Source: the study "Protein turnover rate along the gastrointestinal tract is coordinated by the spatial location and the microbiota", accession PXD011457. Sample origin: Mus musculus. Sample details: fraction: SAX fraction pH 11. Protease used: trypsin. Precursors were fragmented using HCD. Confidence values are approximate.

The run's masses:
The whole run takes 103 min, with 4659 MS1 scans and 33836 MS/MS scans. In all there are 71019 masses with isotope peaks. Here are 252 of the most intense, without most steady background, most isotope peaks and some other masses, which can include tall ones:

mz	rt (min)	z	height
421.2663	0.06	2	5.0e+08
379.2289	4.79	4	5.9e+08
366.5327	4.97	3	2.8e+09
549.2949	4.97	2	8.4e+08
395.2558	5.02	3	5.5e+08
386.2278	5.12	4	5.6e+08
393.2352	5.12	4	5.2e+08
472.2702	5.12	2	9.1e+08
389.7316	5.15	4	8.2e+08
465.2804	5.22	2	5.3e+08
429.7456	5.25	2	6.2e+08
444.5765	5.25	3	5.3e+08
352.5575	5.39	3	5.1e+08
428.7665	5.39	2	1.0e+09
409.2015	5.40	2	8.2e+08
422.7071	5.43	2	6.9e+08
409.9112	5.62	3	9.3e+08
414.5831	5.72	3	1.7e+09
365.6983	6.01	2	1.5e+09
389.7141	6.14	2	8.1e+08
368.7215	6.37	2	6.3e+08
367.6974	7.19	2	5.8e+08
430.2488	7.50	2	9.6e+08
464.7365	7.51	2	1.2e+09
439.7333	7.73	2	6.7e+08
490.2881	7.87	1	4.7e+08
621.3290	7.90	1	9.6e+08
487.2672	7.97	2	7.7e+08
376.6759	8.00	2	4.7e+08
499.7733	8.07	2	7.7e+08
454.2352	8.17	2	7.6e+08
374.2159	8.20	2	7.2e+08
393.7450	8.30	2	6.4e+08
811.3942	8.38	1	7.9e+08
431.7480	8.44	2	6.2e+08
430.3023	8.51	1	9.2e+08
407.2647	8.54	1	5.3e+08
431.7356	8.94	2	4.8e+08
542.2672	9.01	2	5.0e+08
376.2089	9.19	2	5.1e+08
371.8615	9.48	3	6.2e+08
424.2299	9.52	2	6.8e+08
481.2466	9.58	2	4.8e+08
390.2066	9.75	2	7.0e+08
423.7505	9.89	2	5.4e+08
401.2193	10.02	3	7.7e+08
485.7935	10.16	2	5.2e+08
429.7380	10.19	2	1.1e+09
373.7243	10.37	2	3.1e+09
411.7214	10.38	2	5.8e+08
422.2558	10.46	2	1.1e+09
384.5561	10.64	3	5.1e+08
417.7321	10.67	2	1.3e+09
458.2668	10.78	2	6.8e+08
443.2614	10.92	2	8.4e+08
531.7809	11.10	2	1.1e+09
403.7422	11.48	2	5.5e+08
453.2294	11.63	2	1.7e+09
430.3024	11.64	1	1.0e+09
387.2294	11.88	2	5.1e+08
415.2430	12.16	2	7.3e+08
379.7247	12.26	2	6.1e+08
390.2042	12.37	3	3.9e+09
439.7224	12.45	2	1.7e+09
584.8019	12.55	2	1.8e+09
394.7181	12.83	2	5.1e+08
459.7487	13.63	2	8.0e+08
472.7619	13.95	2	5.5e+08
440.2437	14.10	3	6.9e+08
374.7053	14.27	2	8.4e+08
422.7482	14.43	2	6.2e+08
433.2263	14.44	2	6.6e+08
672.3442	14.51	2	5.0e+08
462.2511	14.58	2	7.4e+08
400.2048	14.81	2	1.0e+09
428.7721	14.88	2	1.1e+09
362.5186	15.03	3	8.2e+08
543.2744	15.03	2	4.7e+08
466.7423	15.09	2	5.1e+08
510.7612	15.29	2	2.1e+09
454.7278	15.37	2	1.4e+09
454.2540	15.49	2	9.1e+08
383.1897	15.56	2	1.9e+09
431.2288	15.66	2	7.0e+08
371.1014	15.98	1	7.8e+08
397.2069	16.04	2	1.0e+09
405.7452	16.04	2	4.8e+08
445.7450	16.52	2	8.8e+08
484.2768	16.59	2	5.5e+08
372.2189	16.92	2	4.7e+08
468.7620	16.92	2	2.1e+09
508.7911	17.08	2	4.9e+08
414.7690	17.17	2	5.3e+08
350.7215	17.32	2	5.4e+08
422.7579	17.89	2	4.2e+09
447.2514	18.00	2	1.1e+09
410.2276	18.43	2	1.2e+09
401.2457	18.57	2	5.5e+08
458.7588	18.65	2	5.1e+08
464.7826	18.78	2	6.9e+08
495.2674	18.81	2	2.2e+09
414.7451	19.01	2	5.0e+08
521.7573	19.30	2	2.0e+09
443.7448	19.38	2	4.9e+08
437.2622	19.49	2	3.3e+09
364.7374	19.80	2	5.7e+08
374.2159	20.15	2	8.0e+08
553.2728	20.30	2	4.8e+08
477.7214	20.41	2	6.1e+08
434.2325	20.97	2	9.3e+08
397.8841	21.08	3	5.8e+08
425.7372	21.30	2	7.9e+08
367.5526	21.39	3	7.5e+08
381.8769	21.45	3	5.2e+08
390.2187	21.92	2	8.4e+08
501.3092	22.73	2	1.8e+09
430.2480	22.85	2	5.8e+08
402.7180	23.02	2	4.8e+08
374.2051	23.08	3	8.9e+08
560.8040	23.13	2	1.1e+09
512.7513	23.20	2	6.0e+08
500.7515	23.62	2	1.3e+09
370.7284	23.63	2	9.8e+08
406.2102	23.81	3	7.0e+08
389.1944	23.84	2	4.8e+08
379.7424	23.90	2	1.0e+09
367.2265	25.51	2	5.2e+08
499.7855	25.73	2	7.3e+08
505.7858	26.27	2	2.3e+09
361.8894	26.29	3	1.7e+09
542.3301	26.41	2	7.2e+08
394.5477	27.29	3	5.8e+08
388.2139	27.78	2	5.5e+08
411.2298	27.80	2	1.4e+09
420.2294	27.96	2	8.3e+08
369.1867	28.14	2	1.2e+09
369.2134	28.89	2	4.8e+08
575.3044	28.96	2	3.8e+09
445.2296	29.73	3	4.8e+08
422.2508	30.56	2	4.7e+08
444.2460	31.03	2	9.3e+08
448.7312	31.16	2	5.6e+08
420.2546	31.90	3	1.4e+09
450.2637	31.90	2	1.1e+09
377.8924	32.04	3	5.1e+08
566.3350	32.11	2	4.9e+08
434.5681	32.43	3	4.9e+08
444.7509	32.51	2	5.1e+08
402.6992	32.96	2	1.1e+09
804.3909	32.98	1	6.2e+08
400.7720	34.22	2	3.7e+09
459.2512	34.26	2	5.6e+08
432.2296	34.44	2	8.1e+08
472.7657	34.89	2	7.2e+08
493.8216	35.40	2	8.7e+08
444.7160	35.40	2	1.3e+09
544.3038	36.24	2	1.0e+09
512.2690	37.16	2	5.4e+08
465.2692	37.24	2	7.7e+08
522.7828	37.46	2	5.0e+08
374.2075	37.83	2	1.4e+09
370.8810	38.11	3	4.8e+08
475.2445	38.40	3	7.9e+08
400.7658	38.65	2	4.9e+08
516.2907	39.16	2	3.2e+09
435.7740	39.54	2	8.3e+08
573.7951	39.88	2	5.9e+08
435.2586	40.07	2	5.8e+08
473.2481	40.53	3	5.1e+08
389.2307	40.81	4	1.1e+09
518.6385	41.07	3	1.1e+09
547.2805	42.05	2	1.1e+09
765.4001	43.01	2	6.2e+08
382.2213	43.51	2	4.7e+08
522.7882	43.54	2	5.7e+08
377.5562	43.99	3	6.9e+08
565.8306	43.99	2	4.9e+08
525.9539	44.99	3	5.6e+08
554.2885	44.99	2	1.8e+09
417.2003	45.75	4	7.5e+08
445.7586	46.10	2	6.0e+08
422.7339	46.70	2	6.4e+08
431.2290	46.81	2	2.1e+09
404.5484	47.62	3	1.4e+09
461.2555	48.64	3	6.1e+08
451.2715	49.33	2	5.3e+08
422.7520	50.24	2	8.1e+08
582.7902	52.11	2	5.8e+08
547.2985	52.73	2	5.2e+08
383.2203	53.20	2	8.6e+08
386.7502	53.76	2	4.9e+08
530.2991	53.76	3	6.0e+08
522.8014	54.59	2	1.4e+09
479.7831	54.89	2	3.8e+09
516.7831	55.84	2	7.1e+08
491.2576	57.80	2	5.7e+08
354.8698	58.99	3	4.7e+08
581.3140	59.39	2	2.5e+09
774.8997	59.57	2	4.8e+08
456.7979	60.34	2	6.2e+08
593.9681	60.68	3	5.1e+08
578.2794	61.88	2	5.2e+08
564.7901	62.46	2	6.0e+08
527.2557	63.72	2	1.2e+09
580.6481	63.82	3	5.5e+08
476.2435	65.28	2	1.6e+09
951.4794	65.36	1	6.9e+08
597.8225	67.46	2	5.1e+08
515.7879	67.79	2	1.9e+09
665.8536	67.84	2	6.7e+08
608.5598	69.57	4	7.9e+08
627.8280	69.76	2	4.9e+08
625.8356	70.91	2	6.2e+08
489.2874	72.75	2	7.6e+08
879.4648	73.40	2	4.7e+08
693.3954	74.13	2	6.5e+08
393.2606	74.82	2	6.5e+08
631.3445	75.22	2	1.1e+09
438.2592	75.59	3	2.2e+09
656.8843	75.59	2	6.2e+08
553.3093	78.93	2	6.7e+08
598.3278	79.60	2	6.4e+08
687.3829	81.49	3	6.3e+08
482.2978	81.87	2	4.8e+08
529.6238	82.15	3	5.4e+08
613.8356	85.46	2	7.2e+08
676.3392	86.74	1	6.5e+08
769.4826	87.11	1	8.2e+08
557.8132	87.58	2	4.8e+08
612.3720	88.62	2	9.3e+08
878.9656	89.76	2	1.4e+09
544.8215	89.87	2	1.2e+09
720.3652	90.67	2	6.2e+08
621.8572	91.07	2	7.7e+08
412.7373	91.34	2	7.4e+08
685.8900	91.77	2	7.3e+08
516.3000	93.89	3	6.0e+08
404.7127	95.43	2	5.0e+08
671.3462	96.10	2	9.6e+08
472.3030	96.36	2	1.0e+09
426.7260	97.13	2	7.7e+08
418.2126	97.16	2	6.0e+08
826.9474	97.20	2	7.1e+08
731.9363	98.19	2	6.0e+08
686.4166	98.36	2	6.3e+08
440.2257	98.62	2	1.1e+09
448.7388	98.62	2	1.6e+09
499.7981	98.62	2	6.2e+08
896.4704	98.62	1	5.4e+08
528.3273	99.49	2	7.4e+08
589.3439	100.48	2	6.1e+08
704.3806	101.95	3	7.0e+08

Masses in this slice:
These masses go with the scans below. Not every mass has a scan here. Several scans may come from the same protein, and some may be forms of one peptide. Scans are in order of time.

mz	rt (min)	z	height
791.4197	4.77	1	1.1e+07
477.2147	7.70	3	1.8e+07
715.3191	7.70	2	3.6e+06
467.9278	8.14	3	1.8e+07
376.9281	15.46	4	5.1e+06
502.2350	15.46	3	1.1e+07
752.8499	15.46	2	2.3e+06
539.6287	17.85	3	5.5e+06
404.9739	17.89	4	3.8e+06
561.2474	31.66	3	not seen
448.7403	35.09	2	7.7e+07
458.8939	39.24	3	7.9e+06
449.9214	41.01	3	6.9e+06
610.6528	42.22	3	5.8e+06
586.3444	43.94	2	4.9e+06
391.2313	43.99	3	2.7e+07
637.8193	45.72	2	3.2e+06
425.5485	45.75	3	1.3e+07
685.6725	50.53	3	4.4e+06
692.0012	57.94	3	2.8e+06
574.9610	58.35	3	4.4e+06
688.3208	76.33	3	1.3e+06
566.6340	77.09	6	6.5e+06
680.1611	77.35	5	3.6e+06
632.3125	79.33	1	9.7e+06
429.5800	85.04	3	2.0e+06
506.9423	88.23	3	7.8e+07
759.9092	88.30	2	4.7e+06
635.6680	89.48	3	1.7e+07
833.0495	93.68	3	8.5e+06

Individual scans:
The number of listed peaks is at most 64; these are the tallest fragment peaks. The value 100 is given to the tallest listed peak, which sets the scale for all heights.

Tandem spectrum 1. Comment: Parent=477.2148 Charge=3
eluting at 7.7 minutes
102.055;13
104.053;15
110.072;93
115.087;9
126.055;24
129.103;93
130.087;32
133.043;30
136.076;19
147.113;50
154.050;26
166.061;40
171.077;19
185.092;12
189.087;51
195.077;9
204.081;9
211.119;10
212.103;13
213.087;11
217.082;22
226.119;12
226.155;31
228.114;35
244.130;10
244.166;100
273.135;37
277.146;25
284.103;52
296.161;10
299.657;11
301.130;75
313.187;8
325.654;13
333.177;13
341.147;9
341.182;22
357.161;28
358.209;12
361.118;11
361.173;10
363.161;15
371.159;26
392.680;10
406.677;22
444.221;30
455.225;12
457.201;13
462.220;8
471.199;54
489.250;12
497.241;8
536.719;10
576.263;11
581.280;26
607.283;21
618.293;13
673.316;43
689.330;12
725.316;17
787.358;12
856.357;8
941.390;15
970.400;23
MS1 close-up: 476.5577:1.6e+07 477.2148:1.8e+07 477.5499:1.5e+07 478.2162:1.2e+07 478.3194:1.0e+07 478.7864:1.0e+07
What each peak is:
m/z 147.11: y1 +K
m/z 244.17: y2 +P
m/z 358.21: y3 +N
m/z 489.25: y4 +M
m/z 618.29: y5 +E
m/z 689.33: y6 +A
m/z 607.28: y10++
m/z 217.08: b2 +SE
m/z 444.22: b4 +AR
m/z 581.28: b5 +H
m/z 371.16: b6++ +C[Carbamidomethyl]
m/z 406.68: b7++ +A
m/z 941.39: b8 +E
m/z 471.20: b8++
m/z 536.72: b9++ +M
m/z 129.10: y1-H2O
m/z 130.09: y1-NH3
m/z 226.16: y2-H2O
m/z 341.18: y3-NH3
m/z 189.09: a2
m/z 212.10: internal NP
m/z 361.12: internal C[Carbamidomethyl]AE
m/z 102.06: E immonium
m/z 104.05: M immonium
m/z 110.07: H immonium
m/z 133.04: C(cam) immonium
Best hit: SEARHC[Carbamidomethyl]AEMNPK [0.99]
Likely co-fragmented peptide: YHPDKNPNEGEK (3+, m/z 476.56): b2 301.13, y3 333.18, y4 462.22, y5 576.26, y6 673.32, y7 787.36

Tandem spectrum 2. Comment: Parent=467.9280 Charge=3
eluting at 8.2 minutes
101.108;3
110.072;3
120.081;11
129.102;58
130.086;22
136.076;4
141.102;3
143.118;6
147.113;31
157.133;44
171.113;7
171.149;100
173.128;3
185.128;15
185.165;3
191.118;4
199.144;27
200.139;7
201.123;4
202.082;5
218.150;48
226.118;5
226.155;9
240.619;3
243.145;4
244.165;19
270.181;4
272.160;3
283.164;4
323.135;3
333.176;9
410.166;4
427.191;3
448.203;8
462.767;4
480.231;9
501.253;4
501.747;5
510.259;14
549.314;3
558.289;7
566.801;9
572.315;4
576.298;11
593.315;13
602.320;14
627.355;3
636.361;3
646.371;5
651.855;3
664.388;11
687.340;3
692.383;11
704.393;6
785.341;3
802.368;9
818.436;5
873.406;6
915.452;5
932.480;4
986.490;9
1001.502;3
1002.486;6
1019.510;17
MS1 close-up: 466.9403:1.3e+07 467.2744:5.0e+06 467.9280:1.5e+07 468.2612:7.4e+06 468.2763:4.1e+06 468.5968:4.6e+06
What each peak is:
m/z 147.11: y1 +K
m/z 218.15: y2 +A
m/z 333.18: y3 +D
m/z 448.20: y4 +D
m/z 576.30: y5 +K
m/z 704.39: y6 +K
m/z 818.44: y7 +N
m/z 932.48: y8 +N
m/z 1019.51: y9 +S
m/z 510.26: y9++
m/z 566.80: y10++ +L
m/z 602.32: y11++ +A
m/z 651.86: y12++ +V
m/z 199.14: b2 +VV
m/z 270.18: b3 +A
m/z 129.10: y1-H2O
m/z 130.09: y1-NH3
m/z 200.14: y2-H2O
m/z 201.12: y2-NH3
m/z 558.29: y5-H2O
m/z 915.45: y8-NH3
m/z 1001.50: y9-H2O
m/z 1002.49: y9-NH3
m/z 501.25: y9-H2O++
m/z 501.75: y9-NH3++
m/z 593.32: y11-H2O++
m/z 171.15: a2
m/z 143.12: internal VA-CO
m/z 157.13: internal AL-CO
m/z 171.11: internal VA
m/z 185.13: internal AL
m/z 202.08: internal SN
m/z 243.15: internal NK
m/z 272.16: internal ALS
m/z 101.11: K immonium
Best hit: VVALSNNKKDDAK [0.99]

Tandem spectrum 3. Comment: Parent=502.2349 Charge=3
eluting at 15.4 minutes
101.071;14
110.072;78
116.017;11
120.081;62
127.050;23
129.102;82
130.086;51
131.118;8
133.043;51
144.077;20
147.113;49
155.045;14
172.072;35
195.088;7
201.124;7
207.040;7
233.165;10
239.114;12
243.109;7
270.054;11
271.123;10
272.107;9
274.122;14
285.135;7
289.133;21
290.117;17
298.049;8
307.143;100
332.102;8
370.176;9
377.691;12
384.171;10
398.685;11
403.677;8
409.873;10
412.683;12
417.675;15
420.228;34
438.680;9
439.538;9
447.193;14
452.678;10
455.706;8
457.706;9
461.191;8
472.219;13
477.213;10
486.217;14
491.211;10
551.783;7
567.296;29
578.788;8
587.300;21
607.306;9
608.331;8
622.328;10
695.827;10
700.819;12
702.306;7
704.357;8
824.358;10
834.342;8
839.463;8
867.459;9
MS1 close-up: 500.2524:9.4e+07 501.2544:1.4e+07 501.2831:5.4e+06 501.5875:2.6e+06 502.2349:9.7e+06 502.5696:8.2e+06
What each peak is:
m/z 147.11: y1 +K
m/z 307.14: y2 +C[Carbamidomethyl]
m/z 420.23: y3 +L
m/z 567.30: y4 +F
m/z 704.36: y5 +H
m/z 551.78: y8++ +NRQ
m/z 587.30: y9++ +A
m/z 695.83: y11++ +GC[Carbamidomethyl]
m/z 172.07: b2 +NG
m/z 332.10: b3 +C[Carbamidomethyl]
m/z 129.10: y1-H2O
m/z 130.09: y1-NH3
m/z 289.13: y2-H2O
m/z 290.12: y2-NH3
m/z 578.79: y9-NH3++
m/z 155.05: b2-NH3
m/z 461.19: b8-NH3++
m/z 144.08: a2
m/z 274.12: internal LC[Carbamidomethyl]
m/z 285.14: internal HF
m/z 101.07: Q immonium
m/z 110.07: H immonium
m/z 120.08: F immonium
m/z 133.04: C(cam) immonium
Best hit: NGC[Carbamidomethyl]ANRQHFLC[Carbamidomethyl]K [0.99]

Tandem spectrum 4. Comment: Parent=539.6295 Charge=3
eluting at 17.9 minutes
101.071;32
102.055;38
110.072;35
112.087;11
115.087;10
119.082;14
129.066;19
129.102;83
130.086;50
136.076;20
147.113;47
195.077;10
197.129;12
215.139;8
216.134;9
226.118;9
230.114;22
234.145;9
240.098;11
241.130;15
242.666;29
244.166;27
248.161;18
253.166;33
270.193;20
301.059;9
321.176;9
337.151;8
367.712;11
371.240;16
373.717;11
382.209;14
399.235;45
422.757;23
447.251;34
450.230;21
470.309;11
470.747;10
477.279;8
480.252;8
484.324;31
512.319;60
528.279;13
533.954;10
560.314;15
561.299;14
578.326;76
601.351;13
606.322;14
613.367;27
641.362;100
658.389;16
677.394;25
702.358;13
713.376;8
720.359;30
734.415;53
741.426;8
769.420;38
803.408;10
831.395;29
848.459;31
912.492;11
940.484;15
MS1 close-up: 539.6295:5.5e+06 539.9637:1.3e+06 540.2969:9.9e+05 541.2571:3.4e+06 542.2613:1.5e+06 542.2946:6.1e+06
What each peak is:
m/z 147.11: y1 +K
m/z 234.15: y2 +S
m/z 321.18: y3 +S
m/z 477.28: y4 +R
m/z 578.33: y5 +T
m/z 677.39: y6 +V
m/z 734.42: y7 +G
m/z 367.71: y7++
m/z 848.46: y8 +N
m/z 270.19: b2 +LR
m/z 399.24: b3 +E
m/z 512.32: b4 +I
m/z 641.36: b5 +E
m/z 769.42: b6 +Q
m/z 940.48: b8 +NG
m/z 470.75: b8++
m/z 129.10: y1-H2O
m/z 130.09: y1-NH3
m/z 216.13: y2-H2O
m/z 560.31: y5-H2O
m/z 561.30: y5-NH3
m/z 480.25: y9-NH3++
m/z 253.17: b2-NH3
m/z 382.21: b3-NH3
m/z 371.24: a3
m/z 484.32: a4
m/z 613.37: a5
m/z 741.43: a6
m/z 912.49: a8
m/z 533.95: prec-NH3+++
m/z 528.28: internal REIE
m/z 101.07: Q immonium
m/z 102.06: E immonium
m/z 112.09: R-NH3 immonium
Best hit: LREIEQNGVTRSSK [0.99]

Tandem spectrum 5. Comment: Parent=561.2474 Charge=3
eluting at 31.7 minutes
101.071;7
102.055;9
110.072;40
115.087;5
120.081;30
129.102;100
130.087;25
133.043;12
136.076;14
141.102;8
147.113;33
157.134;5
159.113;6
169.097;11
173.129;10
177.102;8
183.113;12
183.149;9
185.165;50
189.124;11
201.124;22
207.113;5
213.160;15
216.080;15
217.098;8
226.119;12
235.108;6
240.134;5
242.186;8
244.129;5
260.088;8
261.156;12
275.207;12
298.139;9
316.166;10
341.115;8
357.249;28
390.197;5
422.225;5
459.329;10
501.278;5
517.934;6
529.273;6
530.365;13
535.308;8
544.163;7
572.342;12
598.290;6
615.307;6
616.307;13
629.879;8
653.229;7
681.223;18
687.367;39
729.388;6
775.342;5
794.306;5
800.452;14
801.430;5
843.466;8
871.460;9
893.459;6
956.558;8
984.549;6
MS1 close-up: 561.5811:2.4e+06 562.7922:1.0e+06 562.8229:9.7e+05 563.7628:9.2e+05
What each peak is:
m/z 147.11: y1 +K
m/z 261.16: y2 +N
m/z 390.20: y3 +E
m/z 615.31: y6 +GPA
m/z 775.34: y7 +C[Carbamidomethyl]
m/z 544.16: b4
m/z 681.22: b5 +H
m/z 341.12: b5++
m/z 794.31: b6 +I
m/z 129.10: y1-H2O
m/z 130.09: y1-NH3
m/z 244.13: y2-NH3
m/z 598.29: y6-NH3
m/z 133.04: a1
m/z 653.23: a5
m/z 226.12: internal GPA
m/z 298.14: internal PAE
m/z 102.06: E immonium
m/z 110.07: H immonium
Best hit: C[Carbamidomethyl]MDHHILC[Carbamidomethyl]GPAENK [0.99]

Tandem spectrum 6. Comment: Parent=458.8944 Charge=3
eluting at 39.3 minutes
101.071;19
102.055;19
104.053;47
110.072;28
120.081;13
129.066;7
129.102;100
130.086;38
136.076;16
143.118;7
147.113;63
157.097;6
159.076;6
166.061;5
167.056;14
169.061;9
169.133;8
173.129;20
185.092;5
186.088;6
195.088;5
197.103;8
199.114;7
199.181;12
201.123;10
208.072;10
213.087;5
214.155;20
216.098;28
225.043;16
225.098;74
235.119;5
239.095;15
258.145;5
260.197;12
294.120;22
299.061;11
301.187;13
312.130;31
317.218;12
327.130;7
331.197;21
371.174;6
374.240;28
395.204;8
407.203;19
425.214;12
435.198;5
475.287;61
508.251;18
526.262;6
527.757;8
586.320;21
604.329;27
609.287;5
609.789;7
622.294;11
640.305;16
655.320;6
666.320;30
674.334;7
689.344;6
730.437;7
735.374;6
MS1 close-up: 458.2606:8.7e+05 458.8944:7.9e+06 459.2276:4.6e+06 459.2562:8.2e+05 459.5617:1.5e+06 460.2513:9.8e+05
What each peak is:
m/z 147.11: y1 +K
m/z 260.20: y2 +L
m/z 317.22: y3 +G
m/z 374.24: y4 +G
m/z 475.29: y5 +T
m/z 604.33: y6 +E
m/z 735.37: y7 +M
m/z 225.10: b2 +SH
m/z 312.13: b3 +S
m/z 425.21: b4 +I
m/z 526.26: b5 +T
m/z 640.31: b6 +N
m/z 129.10: y1-H2O
m/z 130.09: y1-NH3
m/z 586.32: y6-H2O
m/z 294.12: b3-H2O
m/z 407.20: b4-H2O
m/z 508.25: b5-H2O
m/z 622.29: b6-H2O
m/z 197.10: a2
m/z 159.08: internal TG
m/z 173.13: internal SI-CO
m/z 201.12: internal SI
m/z 216.10: internal TN
m/z 102.06: E immonium
m/z 104.05: M immonium
m/z 110.07: H immonium
Best hit: SHSITNMETGGLK [0.99]

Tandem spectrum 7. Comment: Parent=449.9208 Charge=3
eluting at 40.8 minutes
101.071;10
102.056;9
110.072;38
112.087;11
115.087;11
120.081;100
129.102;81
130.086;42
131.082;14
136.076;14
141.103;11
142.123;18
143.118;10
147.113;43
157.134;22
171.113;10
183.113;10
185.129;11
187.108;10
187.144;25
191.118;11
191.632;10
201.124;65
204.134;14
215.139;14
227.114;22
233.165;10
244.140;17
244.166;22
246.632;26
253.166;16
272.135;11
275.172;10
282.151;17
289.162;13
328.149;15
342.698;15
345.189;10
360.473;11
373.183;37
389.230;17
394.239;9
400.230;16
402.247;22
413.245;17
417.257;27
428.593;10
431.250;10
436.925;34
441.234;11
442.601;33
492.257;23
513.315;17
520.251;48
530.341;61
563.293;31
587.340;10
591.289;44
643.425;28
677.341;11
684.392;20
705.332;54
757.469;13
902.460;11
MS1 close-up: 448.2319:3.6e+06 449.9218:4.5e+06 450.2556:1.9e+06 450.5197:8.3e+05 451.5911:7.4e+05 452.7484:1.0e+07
What each peak is:
m/z 147.11: y1 +K
m/z 131.08: y2++ +N
m/z 417.26: y3 +R
m/z 530.34: y4 +I
m/z 643.43: y5 +L
m/z 757.47: y6 +N
m/z 244.14: b2 +SR
m/z 373.18: b3 +E
m/z 520.25: b4 +F
m/z 591.29: b5 +A
m/z 705.33: b6 +N
m/z 129.10: y1-H2O
m/z 130.09: y1-NH3
m/z 400.23: y3-NH3
m/z 513.32: y4-NH3
m/z 227.11: b2-NH3
m/z 345.19: a3
m/z 492.26: a4
m/z 563.29: a5
m/z 677.34: a6
m/z 102.06: E immonium
m/z 112.09: R-NH3 immonium
m/z 120.08: F immonium
Best hit: SREFANLIRNK [0.99]

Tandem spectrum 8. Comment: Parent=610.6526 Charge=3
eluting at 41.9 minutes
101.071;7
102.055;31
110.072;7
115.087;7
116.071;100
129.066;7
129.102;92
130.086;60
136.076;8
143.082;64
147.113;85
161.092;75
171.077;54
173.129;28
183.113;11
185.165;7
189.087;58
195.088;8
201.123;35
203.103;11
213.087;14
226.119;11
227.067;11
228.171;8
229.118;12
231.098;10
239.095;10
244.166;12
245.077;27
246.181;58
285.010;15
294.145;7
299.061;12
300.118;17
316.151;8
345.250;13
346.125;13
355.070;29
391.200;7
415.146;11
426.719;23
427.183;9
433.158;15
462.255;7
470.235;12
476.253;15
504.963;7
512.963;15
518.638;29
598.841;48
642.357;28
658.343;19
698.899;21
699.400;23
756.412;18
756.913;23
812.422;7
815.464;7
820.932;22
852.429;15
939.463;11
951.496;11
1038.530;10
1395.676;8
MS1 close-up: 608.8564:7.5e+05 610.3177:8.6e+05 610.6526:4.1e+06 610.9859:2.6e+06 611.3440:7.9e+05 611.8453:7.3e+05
What each peak is:
m/z 147.11: y1 +K
m/z 246.18: y2 +V
m/z 345.25: y3 +V
m/z 173.13: y3++
m/z 815.46: y9
m/z 598.84: y12++ +PQR
m/z 642.36: y13++ +S
m/z 698.90: y14++ +L
m/z 756.41: y15++ +D
m/z 820.93: y16++ +E
m/z 189.09: b2 +ST
m/z 433.16: b4 +ED
m/z 129.10: y1-H2O
m/z 130.09: y1-NH3
m/z 228.17: y2-H2O
m/z 812.42: y16-NH3++
m/z 171.08: b2-H2O
m/z 300.12: b3-H2O
m/z 415.15: b4-H2O
m/z 161.09: a2
m/z 129.07: internal GA
m/z 183.11: internal LS-H2O
m/z 201.12: internal LS
m/z 203.10: internal TE-CO
m/z 213.09: internal TE-H2O
m/z 226.12: internal PQ
m/z 227.07: internal ED-H2O
m/z 229.12: internal DL
m/z 231.10: internal TE
m/z 245.08: internal ED
m/z 316.15: internal DLS
m/z 346.13: internal TED
m/z 101.07: Q immonium
m/z 102.06: E immonium
m/z 699.40: y14++ isotope
m/z 756.91: y15++ isotope
Best hit: STEDLSPQRSGPTGAVVK isolated at M+1 [0.99]

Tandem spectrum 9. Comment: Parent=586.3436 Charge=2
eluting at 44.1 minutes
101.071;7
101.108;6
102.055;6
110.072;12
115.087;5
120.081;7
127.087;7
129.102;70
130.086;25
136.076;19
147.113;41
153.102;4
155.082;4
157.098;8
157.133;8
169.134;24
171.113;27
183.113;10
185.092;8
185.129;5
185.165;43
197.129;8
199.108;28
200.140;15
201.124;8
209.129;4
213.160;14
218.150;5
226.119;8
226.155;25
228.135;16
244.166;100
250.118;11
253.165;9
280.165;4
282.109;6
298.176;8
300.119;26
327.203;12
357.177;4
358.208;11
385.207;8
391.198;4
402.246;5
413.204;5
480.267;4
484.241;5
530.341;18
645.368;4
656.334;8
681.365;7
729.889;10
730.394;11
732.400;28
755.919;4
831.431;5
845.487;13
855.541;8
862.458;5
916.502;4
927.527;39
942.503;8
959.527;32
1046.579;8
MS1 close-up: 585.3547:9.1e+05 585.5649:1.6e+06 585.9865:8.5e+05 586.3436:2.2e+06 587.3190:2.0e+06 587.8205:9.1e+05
What each peak is:
m/z 147.11: y1 +K
m/z 530.34: y4 +NRL
m/z 645.37: y5 +D
m/z 732.40: y6 +S
m/z 845.49: y7 +L
m/z 959.53: y8 +N
m/z 480.27: y8++
m/z 213.16: b2 +VI
m/z 327.20: b3 +N
m/z 129.10: y1-H2O
m/z 130.09: y1-NH3
m/z 942.50: y8-NH3
m/z 185.17: a2
m/z 101.11: K immonium
Best hit: VINLSDNRLK [0.90]; else VLNLSDNRLK [0.10]

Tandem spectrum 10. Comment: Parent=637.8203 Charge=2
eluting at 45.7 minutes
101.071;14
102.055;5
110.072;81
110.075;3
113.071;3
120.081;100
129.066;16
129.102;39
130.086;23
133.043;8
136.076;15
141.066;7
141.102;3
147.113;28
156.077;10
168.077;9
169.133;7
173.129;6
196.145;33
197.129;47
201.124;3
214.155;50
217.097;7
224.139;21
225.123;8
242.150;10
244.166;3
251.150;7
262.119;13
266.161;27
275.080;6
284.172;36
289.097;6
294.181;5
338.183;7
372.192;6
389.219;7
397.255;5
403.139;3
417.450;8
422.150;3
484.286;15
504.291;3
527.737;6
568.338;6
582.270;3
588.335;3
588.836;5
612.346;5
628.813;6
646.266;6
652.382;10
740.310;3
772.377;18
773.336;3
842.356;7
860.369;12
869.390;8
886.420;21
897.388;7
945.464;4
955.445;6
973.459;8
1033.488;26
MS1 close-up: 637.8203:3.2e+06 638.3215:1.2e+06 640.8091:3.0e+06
What each peak is:
m/z 147.11: y1 +K
m/z 284.17: y2 +H
m/z 397.26: y3 +L
m/z 484.29: y4 +S
m/z 612.35: y5 +Q
m/z 772.38: y6 +C[Carbamidomethyl]
m/z 886.42: y7 +N
m/z 1033.49: y8 +F
m/z 242.15: b2 +QL
m/z 389.22: b3 +F
m/z 129.10: y1-H2O
m/z 130.09: y1-NH3
m/z 266.16: y2-H2O
m/z 869.39: y7-NH3
m/z 224.14: b2-H2O
m/z 225.12: b2-NH3
m/z 372.19: b3-NH3
m/z 646.27: b5-NH3
m/z 773.34: b6-H2O
m/z 860.37: b7-H2O
m/z 973.46: b8-H2O
m/z 101.07: a1
m/z 214.16: a2
m/z 628.81: prec-H2O++
m/z 173.13: internal SL-CO
m/z 201.12: internal SL
m/z 251.15: internal LH
m/z 262.12: internal FN
m/z 275.08: internal NC[Carbamidomethyl]
m/z 289.10: internal C[Carbamidomethyl]Q
m/z 338.18: internal SLH
m/z 403.14: internal NC[Carbamidomethyl]Q
m/z 422.15: internal FNC[Carbamidomethyl]
m/z 110.07: H immonium
m/z 120.08: F immonium
m/z 133.04: C(cam) immonium
Best hit: QLFNC[Carbamidomethyl]QSLHK [0.99]

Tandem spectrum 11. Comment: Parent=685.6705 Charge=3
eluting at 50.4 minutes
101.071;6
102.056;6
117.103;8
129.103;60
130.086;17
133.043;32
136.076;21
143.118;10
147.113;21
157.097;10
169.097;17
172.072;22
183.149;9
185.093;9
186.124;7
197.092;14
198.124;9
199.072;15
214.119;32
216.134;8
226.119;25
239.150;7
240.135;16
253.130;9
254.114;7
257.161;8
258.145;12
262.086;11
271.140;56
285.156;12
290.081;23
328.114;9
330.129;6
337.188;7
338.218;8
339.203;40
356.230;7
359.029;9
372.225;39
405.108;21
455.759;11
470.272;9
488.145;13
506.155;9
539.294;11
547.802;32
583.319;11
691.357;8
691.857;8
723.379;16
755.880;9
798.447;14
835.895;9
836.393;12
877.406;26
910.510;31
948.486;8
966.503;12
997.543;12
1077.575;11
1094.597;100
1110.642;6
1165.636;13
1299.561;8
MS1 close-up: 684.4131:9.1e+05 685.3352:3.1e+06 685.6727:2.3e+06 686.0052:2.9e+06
What each peak is:
m/z 147.11: y1 +K
m/z 372.23: y3 +PQ
m/z 910.51: y8
m/z 455.76: y8++
m/z 997.54: y9 +S
m/z 1094.60: y10 +P
m/z 547.80: y10++
m/z 1165.64: y11 +A
m/z 583.32: y11++
m/z 691.36: y13++ +DT
m/z 755.88: y14++ +E
m/z 835.90: y15++ +C[Carbamidomethyl]
m/z 214.12: b2 +VN
m/z 271.14: b3 +G
m/z 129.10: y1-H2O
m/z 130.09: y1-NH3
m/z 257.16: y2-H2O
m/z 258.15: y2-NH3
m/z 1077.58: y10-NH3
m/z 539.29: y10-NH3++
m/z 197.09: b2-NH3
m/z 253.13: b3-H2O
m/z 254.11: b3-NH3
m/z 186.12: a2
m/z 157.10: internal PS-CO
m/z 169.10: internal AP
m/z 172.07: internal NG
m/z 185.09: internal PS
m/z 198.12: internal PQ-CO
m/z 226.12: internal PQ
m/z 262.09: internal C[Carbamidomethyl]E-CO
m/z 285.16: internal NGL
m/z 290.08: internal C[Carbamidomethyl]E
m/z 405.11: internal C[Carbamidomethyl]ED
m/z 506.16: internal C[Carbamidomethyl]EDT
m/z 101.07: Q immonium
m/z 102.06: E immonium
m/z 133.04: C(cam) immonium
m/z 691.86: y13++ isotope
m/z 836.39: y15++ isotope
Best hit: VNGLC[Carbamidomethyl]EDTAPSPGRVEPQK isolated at M+1 [0.99]

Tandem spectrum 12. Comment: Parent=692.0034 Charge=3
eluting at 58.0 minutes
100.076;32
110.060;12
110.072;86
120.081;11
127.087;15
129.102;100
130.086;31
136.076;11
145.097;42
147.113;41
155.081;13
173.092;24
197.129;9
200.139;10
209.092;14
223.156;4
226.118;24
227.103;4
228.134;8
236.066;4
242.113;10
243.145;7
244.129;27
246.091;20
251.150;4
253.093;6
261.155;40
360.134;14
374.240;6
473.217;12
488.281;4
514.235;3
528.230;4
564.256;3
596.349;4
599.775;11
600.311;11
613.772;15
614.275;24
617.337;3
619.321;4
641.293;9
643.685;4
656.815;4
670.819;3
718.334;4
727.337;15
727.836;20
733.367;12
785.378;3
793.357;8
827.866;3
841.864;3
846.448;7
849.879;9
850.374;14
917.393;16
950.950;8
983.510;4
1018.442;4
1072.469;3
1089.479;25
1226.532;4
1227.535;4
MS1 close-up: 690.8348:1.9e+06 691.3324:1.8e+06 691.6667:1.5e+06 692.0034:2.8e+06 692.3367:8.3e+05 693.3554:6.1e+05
What each peak is:
m/z 147.11: y1 +K
m/z 261.16: y2 +N
m/z 374.24: y3 +I
m/z 488.28: y4 +N
m/z 619.32: y5 +M
m/z 733.37: y6 +N
m/z 846.45: y7 +I
m/z 983.51: y8 +H
m/z 173.09: b2 +AT
m/z 1089.48: b10
m/z 1226.53: b11 +H
m/z 613.77: b11++
m/z 727.34: b13++ +IN
m/z 849.88: b15++ +MN
m/z 129.10: y1-H2O
m/z 130.09: y1-NH3
m/z 243.15: y2-H2O
m/z 244.13: y2-NH3
m/z 155.08: b2-H2O
m/z 242.11: b3-H2O
m/z 718.33: b13-H2O++
m/z 145.10: a2
m/z 200.14: internal IN-CO
m/z 223.16: internal HI-CO
m/z 228.13: internal IN
m/z 246.09: internal NM
m/z 251.15: internal HI
m/z 253.09: internal DH
m/z 360.13: internal NMN
m/z 473.22: internal INMN
m/z 110.07: H immonium
m/z 614.28: b11++ isotope
m/z 727.84: b13++ isotope
m/z 850.37: b15++ isotope
m/z 1227.54: b11 isotope
Best hit: ATSDDSRQLDHINMNINK isolated at M+2 [0.99]

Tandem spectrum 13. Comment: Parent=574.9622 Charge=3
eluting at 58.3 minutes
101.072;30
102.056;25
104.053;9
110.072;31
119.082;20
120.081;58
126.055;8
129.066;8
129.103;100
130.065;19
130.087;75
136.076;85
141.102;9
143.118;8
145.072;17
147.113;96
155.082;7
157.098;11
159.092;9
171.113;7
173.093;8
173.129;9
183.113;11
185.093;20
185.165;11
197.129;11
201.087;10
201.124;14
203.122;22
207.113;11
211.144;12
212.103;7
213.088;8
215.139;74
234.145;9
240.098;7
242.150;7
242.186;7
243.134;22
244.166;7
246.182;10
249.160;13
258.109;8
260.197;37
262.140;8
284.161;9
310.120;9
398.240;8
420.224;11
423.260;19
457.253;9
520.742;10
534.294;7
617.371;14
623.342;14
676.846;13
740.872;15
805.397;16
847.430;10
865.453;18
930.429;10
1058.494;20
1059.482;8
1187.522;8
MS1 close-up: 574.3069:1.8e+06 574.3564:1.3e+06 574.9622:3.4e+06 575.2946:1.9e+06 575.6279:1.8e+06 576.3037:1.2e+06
What each peak is:
m/z 147.11: y1 +K
m/z 260.20: y2 +L
m/z 423.26: y3 +Y
m/z 623.34: y5 +AE
m/z 676.85: y12++
m/z 740.87: y13++ +Q
m/z 805.40: y14++ +E
m/z 243.13: b2 +IE
m/z 129.10: y1-H2O
m/z 130.09: y1-NH3
m/z 242.19: y2-H2O
m/z 534.29: y4-H2O
m/z 215.14: a2
m/z 101.07: Q immonium
m/z 102.06: E immonium
m/z 136.08: Y immonium
Best hit: IEQTSRDGNVAEYLK [0.99]

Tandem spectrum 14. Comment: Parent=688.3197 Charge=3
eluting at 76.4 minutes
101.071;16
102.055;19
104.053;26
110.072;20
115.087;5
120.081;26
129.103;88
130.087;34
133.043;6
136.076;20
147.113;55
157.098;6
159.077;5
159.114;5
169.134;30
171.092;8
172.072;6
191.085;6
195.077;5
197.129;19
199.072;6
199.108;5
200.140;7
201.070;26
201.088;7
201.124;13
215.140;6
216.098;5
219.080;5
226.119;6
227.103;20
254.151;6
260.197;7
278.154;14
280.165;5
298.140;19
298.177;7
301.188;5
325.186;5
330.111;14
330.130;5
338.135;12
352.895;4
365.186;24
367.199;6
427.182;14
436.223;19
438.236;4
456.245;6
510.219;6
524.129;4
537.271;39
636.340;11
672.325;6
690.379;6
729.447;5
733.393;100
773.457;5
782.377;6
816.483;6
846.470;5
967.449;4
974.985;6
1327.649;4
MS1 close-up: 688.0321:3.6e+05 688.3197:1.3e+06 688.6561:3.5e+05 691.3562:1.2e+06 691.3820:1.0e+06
What each peak is:
m/z 147.11: y1 +K
m/z 278.15: y2 +M
m/z 365.19: y3 +S
m/z 436.22: y4 +A
m/z 537.27: y5 +T
m/z 636.34: y6 +V
m/z 733.39: y7 +P
m/z 367.20: y7++
m/z 846.47: y8 +L
m/z 219.08: b2 +MS
m/z 129.10: y1-H2O
m/z 130.09: y1-NH3
m/z 201.07: b2-H2O
m/z 330.11: b3-H2O
m/z 191.09: a2
m/z 159.08: internal AS
m/z 169.13: internal PV-CO
m/z 172.07: internal NG
m/z 197.13: internal PV
m/z 199.11: internal EP-CO
m/z 201.09: internal EA
m/z 201.12: internal VT
m/z 216.10: internal TN
m/z 227.10: internal EP
m/z 280.17: internal PVT-H2O
m/z 298.14: internal PEA
m/z 298.18: internal PVT
m/z 325.19: internal NLP
m/z 330.13: internal EAE
m/z 427.18: internal EPEA
m/z 456.25: internal PVTAS
m/z 102.06: E immonium
m/z 104.05: M immonium
Best hit: MSEPEAETNGGNLPVTASMK [0.90]

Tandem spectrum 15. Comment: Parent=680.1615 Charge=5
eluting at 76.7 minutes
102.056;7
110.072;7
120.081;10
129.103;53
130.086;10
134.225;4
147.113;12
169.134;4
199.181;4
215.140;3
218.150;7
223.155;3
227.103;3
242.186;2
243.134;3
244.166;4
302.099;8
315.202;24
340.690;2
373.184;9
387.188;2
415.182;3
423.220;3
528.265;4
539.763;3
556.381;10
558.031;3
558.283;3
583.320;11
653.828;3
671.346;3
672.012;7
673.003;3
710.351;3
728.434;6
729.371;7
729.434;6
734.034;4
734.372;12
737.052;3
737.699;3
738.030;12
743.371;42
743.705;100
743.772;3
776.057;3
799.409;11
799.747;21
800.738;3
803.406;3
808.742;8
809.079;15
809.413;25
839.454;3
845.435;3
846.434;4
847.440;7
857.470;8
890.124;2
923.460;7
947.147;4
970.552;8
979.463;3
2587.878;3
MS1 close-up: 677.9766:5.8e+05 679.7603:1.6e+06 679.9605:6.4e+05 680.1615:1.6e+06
What each peak is:
m/z 147.11: y1 +K
m/z 218.15: y2 +A
m/z 315.20: y3 +P
m/z 556.38: y5 +LK
m/z 728.43: y7 +GD
m/z 857.47: y8 +E
m/z 970.55: y9 +I
m/z 373.18: b3 +TDR
m/z 583.32: b5 +PL
m/z 340.69: b6++ +P
m/z 809.41: b7 +E
m/z 923.46: b8 +N
m/z 673.00: b17+++
m/z 743.37: b19+++ +PN
m/z 808.74: b21+++ +PV
m/z 846.43: b22+++ +I
m/z 129.10: y1-H2O
m/z 130.09: y1-NH3
m/z 839.45: y8-H2O
m/z 302.10: internal EGD
m/z 415.18: internal IEGD
m/z 102.06: E immonium
m/z 110.07: H immonium
m/z 729.43: y7 isotope
m/z 743.71: b19+++ isotope
m/z 809.08: b21+++ isotope
Best hit: TDRPLPENPYHSRARPEPNPVIEGDLKPAK isolated at M+3 [0.90]

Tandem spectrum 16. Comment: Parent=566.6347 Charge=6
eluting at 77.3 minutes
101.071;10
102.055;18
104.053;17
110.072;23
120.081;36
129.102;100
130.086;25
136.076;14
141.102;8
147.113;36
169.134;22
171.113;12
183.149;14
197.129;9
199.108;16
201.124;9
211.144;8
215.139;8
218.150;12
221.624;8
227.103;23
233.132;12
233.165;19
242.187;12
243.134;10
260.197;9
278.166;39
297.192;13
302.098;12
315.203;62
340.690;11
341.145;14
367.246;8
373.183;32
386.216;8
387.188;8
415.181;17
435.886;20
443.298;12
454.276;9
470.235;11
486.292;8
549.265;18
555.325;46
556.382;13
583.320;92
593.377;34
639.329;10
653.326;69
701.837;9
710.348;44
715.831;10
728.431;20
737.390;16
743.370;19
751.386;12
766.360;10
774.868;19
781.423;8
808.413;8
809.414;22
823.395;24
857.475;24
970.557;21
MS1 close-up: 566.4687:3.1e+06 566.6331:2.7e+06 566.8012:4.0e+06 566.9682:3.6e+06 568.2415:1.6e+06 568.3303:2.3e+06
What each peak is:
m/z 147.11: y1 +K
m/z 218.15: y2 +A
m/z 315.20: y3 +P
m/z 443.30: y4 +K
m/z 556.38: y5 +L
m/z 728.43: y7 +GD
m/z 857.48: y8 +E
m/z 970.56: y9 +I
m/z 373.18: b3 +TDR
m/z 470.24: b4 +P
m/z 583.32: b5 +L
m/z 340.69: b6++ +P
m/z 809.41: b7 +E
m/z 743.37: b19+++
m/z 129.10: y1-H2O
m/z 130.09: y1-NH3
m/z 201.12: y2-NH3
m/z 297.19: y3-H2O
m/z 555.33: a5
m/z 781.42: a7
m/z 302.10: internal EGD
m/z 341.15: internal PEN
m/z 367.25: internal RPL
m/z 415.18: internal IEGD
m/z 102.06: E immonium
m/z 110.07: H immonium
m/z 136.08: Y immonium
Best hit: TDRPLPENPYHSRARPEPNPVIEGDLKPAK isolated at M+1 [0.90]

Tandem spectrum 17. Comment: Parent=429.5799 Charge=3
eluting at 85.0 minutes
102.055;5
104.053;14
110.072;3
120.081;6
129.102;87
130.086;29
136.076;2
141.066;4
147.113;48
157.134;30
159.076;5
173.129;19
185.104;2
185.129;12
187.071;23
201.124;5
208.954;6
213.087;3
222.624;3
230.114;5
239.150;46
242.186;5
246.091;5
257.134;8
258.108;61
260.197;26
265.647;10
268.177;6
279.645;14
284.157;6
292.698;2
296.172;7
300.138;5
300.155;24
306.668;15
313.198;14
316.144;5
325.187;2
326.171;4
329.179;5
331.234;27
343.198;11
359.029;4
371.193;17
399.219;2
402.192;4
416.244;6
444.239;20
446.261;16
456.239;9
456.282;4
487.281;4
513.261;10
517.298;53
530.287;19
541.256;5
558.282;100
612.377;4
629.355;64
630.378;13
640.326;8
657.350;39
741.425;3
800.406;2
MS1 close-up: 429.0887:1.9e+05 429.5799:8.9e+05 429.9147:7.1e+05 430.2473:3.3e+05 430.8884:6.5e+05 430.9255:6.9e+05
What each peak is:
m/z 147.11: y1 +K
m/z 260.20: y2 +L
m/z 331.23: y3 +A
m/z 446.26: y4 +D
m/z 517.30: y5 +A
m/z 630.38: y6 +L
m/z 313.20: b2 +[Carbamidomethyl]-VR
m/z 444.24: b3 +M
m/z 222.62: b3++
m/z 558.28: b4 +N
m/z 279.65: b4++
m/z 657.35: b5 +V
m/z 329.18: b5++
m/z 130.09: y1-NH3
m/z 242.19: y2-H2O
m/z 612.38: y6-H2O
m/z 296.17: b2-NH3
m/z 541.26: b4-NH3
m/z 640.33: b5-NH3
m/z 129.10: a1
m/z 416.24: a3
m/z 530.29: a4
m/z 629.36: a5
m/z 157.13: internal LA-CO
m/z 159.08: internal AD-CO
m/z 185.13: internal LA
m/z 187.07: internal AD
m/z 246.09: internal MN
m/z 258.11: internal ADA
m/z 300.16: internal LAD
m/z 371.19: internal LADA
m/z 402.19: internal RMN
m/z 104.05: M immonium
Best hit: [Carbamidomethyl]-VRMNVLADALK [0.75]

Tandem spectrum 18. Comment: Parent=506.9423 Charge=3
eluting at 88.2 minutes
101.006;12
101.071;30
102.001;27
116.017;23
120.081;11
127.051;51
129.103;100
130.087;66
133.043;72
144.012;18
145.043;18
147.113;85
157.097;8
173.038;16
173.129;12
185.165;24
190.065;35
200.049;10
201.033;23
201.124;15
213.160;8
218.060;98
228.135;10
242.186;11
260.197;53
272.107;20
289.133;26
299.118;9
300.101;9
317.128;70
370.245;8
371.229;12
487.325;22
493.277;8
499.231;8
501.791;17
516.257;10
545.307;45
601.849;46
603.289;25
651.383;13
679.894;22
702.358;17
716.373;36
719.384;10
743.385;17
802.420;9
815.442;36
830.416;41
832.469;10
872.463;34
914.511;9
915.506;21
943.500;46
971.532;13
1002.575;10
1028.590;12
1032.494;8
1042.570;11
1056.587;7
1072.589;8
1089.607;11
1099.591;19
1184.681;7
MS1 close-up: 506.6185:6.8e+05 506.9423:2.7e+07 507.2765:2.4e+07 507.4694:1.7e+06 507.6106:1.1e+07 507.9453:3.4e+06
What each peak is:
m/z 147.11: y1 +K
m/z 260.20: y2 +L
m/z 487.33: y4 +VQ
m/z 1002.58: y8
m/z 501.79: y8++
m/z 1089.61: y9 +S
m/z 545.31: y9++
m/z 601.85: y10++ +I
m/z 651.38: y11++ +V
m/z 679.89: y12++ +G
m/z 218.06: b2 +C[Carbamidomethyl]G
m/z 317.13: b3 +V
m/z 1032.49: b9
m/z 129.10: y1-H2O
m/z 130.09: y1-NH3
m/z 242.19: y2-H2O
m/z 370.25: y3-H2O
m/z 371.23: y3-NH3
m/z 493.28: y8-NH3++
m/z 1072.59: y9-NH3
m/z 1184.68: y10-H2O
m/z 200.05: b2-H2O
m/z 299.12: b3-H2O
m/z 499.23: b5-H2O
m/z 133.04: a1
m/z 190.07: a2
m/z 289.13: a3
m/z 157.10: internal GV
m/z 173.13: internal IS-CO
m/z 185.17: internal VI-CO
m/z 201.12: internal IS
m/z 213.16: internal VI
m/z 228.14: internal VQ
m/z 516.26: internal PRFD
m/z 743.39: internal PRFDVQ
m/z 101.07: Q immonium
m/z 120.08: F immonium
Best hit: C[Carbamidomethyl]GVISPRFDVQLK [0.99]

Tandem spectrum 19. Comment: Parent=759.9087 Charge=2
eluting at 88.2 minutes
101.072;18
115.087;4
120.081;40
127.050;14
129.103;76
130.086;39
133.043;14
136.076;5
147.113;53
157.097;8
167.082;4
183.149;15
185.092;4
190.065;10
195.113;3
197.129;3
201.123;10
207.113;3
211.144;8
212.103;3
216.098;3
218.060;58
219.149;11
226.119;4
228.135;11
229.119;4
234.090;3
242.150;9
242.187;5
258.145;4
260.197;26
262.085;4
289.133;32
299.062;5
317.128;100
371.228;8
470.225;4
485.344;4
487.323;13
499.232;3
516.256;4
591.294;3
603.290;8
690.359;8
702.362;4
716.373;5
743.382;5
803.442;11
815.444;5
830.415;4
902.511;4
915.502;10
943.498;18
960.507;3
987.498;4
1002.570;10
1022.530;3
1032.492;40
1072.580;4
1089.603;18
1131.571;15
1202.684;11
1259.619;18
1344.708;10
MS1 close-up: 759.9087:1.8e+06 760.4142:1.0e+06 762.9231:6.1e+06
The same neutral mass as scan 18, at another charge and at about the same time. The peaks in common include scan 18's b2, b3, b9, y1, y2, y4, y8 and y9.
What each peak is:
m/z 147.11: y1 +K
m/z 260.20: y2 +L
m/z 487.32: y4 +VQ
m/z 1002.57: y8
m/z 1089.60: y9 +S
m/z 1202.68: y10 +I
m/z 218.06: b2 +C[Carbamidomethyl]G
m/z 317.13: b3 +V
m/z 1032.49: b9
m/z 1131.57: b10 +V
m/z 1259.62: b11 +Q
m/z 129.10: y1-H2O
m/z 130.09: y1-NH3
m/z 242.19: y2-H2O
m/z 371.23: y3-NH3
m/z 1072.58: y9-NH3
m/z 499.23: b5-H2O
m/z 133.04: a1
m/z 190.07: a2
m/z 289.13: a3
m/z 157.10: internal GV
m/z 167.08: internal SP-H2O
m/z 185.09: internal SP
m/z 201.12: internal IS
m/z 228.14: internal VQ
m/z 242.15: internal QL
m/z 516.26: internal PRFD
m/z 743.38: internal PRFDVQ
m/z 101.07: Q immonium
m/z 120.08: F immonium
Best hit: C[Carbamidomethyl]GVISPRFDVQLK [0.99]

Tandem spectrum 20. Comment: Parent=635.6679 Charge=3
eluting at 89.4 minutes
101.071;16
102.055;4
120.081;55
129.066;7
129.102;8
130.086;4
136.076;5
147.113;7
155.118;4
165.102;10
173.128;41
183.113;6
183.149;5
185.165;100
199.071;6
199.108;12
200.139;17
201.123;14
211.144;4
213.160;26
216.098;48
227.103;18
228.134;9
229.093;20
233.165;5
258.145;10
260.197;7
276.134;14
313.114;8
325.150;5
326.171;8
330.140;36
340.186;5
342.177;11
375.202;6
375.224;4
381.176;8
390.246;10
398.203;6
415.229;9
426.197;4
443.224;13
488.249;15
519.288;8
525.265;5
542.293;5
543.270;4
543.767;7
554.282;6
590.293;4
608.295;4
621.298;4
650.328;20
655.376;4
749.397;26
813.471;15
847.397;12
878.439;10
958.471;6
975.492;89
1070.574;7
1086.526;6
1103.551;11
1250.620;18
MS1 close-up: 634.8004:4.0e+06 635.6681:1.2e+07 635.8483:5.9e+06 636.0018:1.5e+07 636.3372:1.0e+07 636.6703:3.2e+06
What each peak is:
m/z 147.11: y1 +K
m/z 390.25: y3 +RS
m/z 519.29: y4 +E
m/z 650.33: y5 +M
m/z 749.40: y6 +V
m/z 375.20: y6++
m/z 878.44: y7 +E
m/z 975.49: y8 +P
m/z 488.25: y8++
m/z 1103.55: y9 +Q
m/z 1250.62: y10 +F
m/z 213.16: b2 +LV
m/z 542.29: b5 +TNN
m/z 655.38: b6 +I
m/z 129.10: y1-H2O
m/z 130.09: y1-NH3
m/z 958.47: y8-NH3
m/z 1086.53: y9-NH3
m/z 543.27: y9-H2O++
m/z 543.77: y9-NH3++
m/z 525.27: b5-NH3
m/z 185.17: a2
m/z 173.13: internal VT-CO
m/z 183.11: internal VT-H2O
m/z 199.11: internal PE-CO
m/z 200.14: internal NI-CO
m/z 201.12: internal VT
m/z 216.10: internal TN
m/z 227.10: internal PE
m/z 228.13: internal NI
m/z 229.09: internal NN
m/z 276.13: internal FQ
m/z 326.17: internal PEV
m/z 330.14: internal TNN
m/z 342.18: internal NNI
m/z 443.22: internal TNNI
m/z 101.07: Q immonium
m/z 102.06: E immonium
m/z 120.08: F immonium
Best hit: LVTNNIFQPEVMERSK [0.99]

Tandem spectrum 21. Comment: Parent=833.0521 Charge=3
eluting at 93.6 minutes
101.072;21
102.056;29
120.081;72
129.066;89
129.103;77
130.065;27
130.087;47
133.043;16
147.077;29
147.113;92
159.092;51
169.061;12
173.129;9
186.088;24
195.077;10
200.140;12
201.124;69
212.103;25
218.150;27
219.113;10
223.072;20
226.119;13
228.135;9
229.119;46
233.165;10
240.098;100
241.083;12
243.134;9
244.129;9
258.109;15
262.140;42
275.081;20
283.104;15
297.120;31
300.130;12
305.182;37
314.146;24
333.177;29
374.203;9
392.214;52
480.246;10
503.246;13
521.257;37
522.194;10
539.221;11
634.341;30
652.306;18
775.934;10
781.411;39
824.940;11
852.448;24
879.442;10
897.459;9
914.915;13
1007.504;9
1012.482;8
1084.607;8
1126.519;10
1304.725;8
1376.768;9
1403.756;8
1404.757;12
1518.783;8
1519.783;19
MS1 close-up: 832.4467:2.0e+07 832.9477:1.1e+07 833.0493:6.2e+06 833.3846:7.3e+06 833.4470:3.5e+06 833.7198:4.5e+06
What each peak is:
m/z 147.11: y1 +K
m/z 218.15: y2 +A
m/z 305.18: y3 +S
m/z 392.21: y4 +S
m/z 521.26: y5 +E
m/z 634.34: y6 +L
m/z 781.41: y7 +F
m/z 852.45: y8 +A
m/z 1012.48: y9 +C[Carbamidomethyl]
m/z 1126.52: y10 +N
m/z 258.11: b2 +EQ
m/z 897.46: b8
m/z 129.10: y1-H2O
m/z 130.09: y1-NH3
m/z 200.14: y2-H2O
m/z 201.12: y2-NH3
m/z 374.20: y4-H2O
m/z 503.25: y5-H2O
m/z 240.10: b2-H2O
m/z 241.08: b2-NH3
m/z 297.12: b3-H2O
m/z 539.22: b5-H2O
m/z 652.31: b6-H2O
m/z 879.44: b8-H2O
m/z 1007.50: b9-H2O
m/z 102.06: a1
m/z 186.09: internal QG
m/z 219.11: internal AF
m/z 228.14: internal NL
m/z 243.13: internal LE
m/z 275.08: internal C[Carbamidomethyl]N
m/z 300.13: internal GQN
m/z 314.15: internal QGQ
m/z 101.07: Q immonium
m/z 120.08: F immonium
m/z 133.04: C(cam) immonium
m/z 159.09: W immonium
Best hit: EQGQNLARQWC[Carbamidomethyl]NC[Carbamidomethyl]AFLESSAK [0.99]

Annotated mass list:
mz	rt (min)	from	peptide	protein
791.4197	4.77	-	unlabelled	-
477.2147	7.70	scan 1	SEARHC[Carbamidomethyl]AEMNPK	Reg4
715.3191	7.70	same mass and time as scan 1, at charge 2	SEARHC[Carbamidomethyl]AEMNPK	Reg4
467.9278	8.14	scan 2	VVALSNNKKDDAK	Erbin
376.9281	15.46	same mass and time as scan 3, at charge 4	NGC[Carbamidomethyl]ANRQHFLC[Carbamidomethyl]K	Reg4
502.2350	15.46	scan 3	NGC[Carbamidomethyl]ANRQHFLC[Carbamidomethyl]K	Reg4
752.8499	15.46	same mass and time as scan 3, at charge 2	NGC[Carbamidomethyl]ANRQHFLC[Carbamidomethyl]K	Reg4
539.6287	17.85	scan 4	LREIEQNGVTRSSK	Tmcc3
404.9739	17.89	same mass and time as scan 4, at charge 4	LREIEQNGVTRSSK	Tmcc3
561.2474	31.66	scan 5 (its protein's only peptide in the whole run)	C[Carbamidomethyl]MDHHILC[Carbamidomethyl]GPAENK	Pla2g10 (rests on one peptide)
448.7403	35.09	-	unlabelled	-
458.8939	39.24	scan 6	SHSITNMETGGLK	Erbin
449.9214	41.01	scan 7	SREFANLIRNK	Tmcc3
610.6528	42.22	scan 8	STEDLSPQRSGPTGAVVK isolated at M+1	Erbin
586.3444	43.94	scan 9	VINLSDNRLK	Erbin (or a close relative)
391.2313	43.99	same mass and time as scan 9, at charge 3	VINLSDNRLK	Erbin (or a close relative)
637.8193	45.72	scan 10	QLFNC[Carbamidomethyl]QSLHK	Erbin
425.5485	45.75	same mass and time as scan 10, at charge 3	QLFNC[Carbamidomethyl]QSLHK	Erbin
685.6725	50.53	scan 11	VNGLC[Carbamidomethyl]EDTAPSPGRVEPQK isolated at M+1	Erbin
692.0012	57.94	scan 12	ATSDDSRQLDHINMNINK isolated at M+2	Erbin
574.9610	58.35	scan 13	IEQTSRDGNVAEYLK	Tmcc3
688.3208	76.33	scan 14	MSEPEAETNGGNLPVTASMK	Erbin
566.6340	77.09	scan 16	TDRPLPENPYHSRARPEPNPVIEGDLKPAK isolated at M+1	Ndufa8
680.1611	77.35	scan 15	TDRPLPENPYHSRARPEPNPVIEGDLKPAK isolated at M+3	Ndufa8
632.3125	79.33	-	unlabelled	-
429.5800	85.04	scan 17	[Carbamidomethyl]-VRMNVLADALK (uncertain)	Rps15a, if the peptide is right
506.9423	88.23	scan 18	C[Carbamidomethyl]GVISPRFDVQLK	Rps15a
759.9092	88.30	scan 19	C[Carbamidomethyl]GVISPRFDVQLK	Rps15a
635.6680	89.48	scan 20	LVTNNIFQPEVMERSK	Erbin
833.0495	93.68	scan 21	EQGQNLARQWC[Carbamidomethyl]NC[Carbamidomethyl]AFLESSAK	Rap1a

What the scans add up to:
- Scans 1 and 3: 2 peptides of Regenerating islet-derived protein 4 (Reg4, Q9D8G5). These scans cover residues 123-134 and 143-154 of its 157 residues.
- Scans 2, 6, 8, 9, 10, 11, 12, 14 and 20: 9 peptides of Erbin (Erbin, Q80TH2). These scans cover residues 64-73, 372-381, 558-577, 623-635, 749-782, 819-837 and 849-879 of its 1402 residues. 1 of the peptides could also come from a close relative.
- Scans 4, 7 and 13: 3 peptides of Transmembrane and coiled-coil domain protein 3 (Tmcc3, Q8R310). These scans cover residues 84-98, 140-153 and 203-213 of its 477 residues.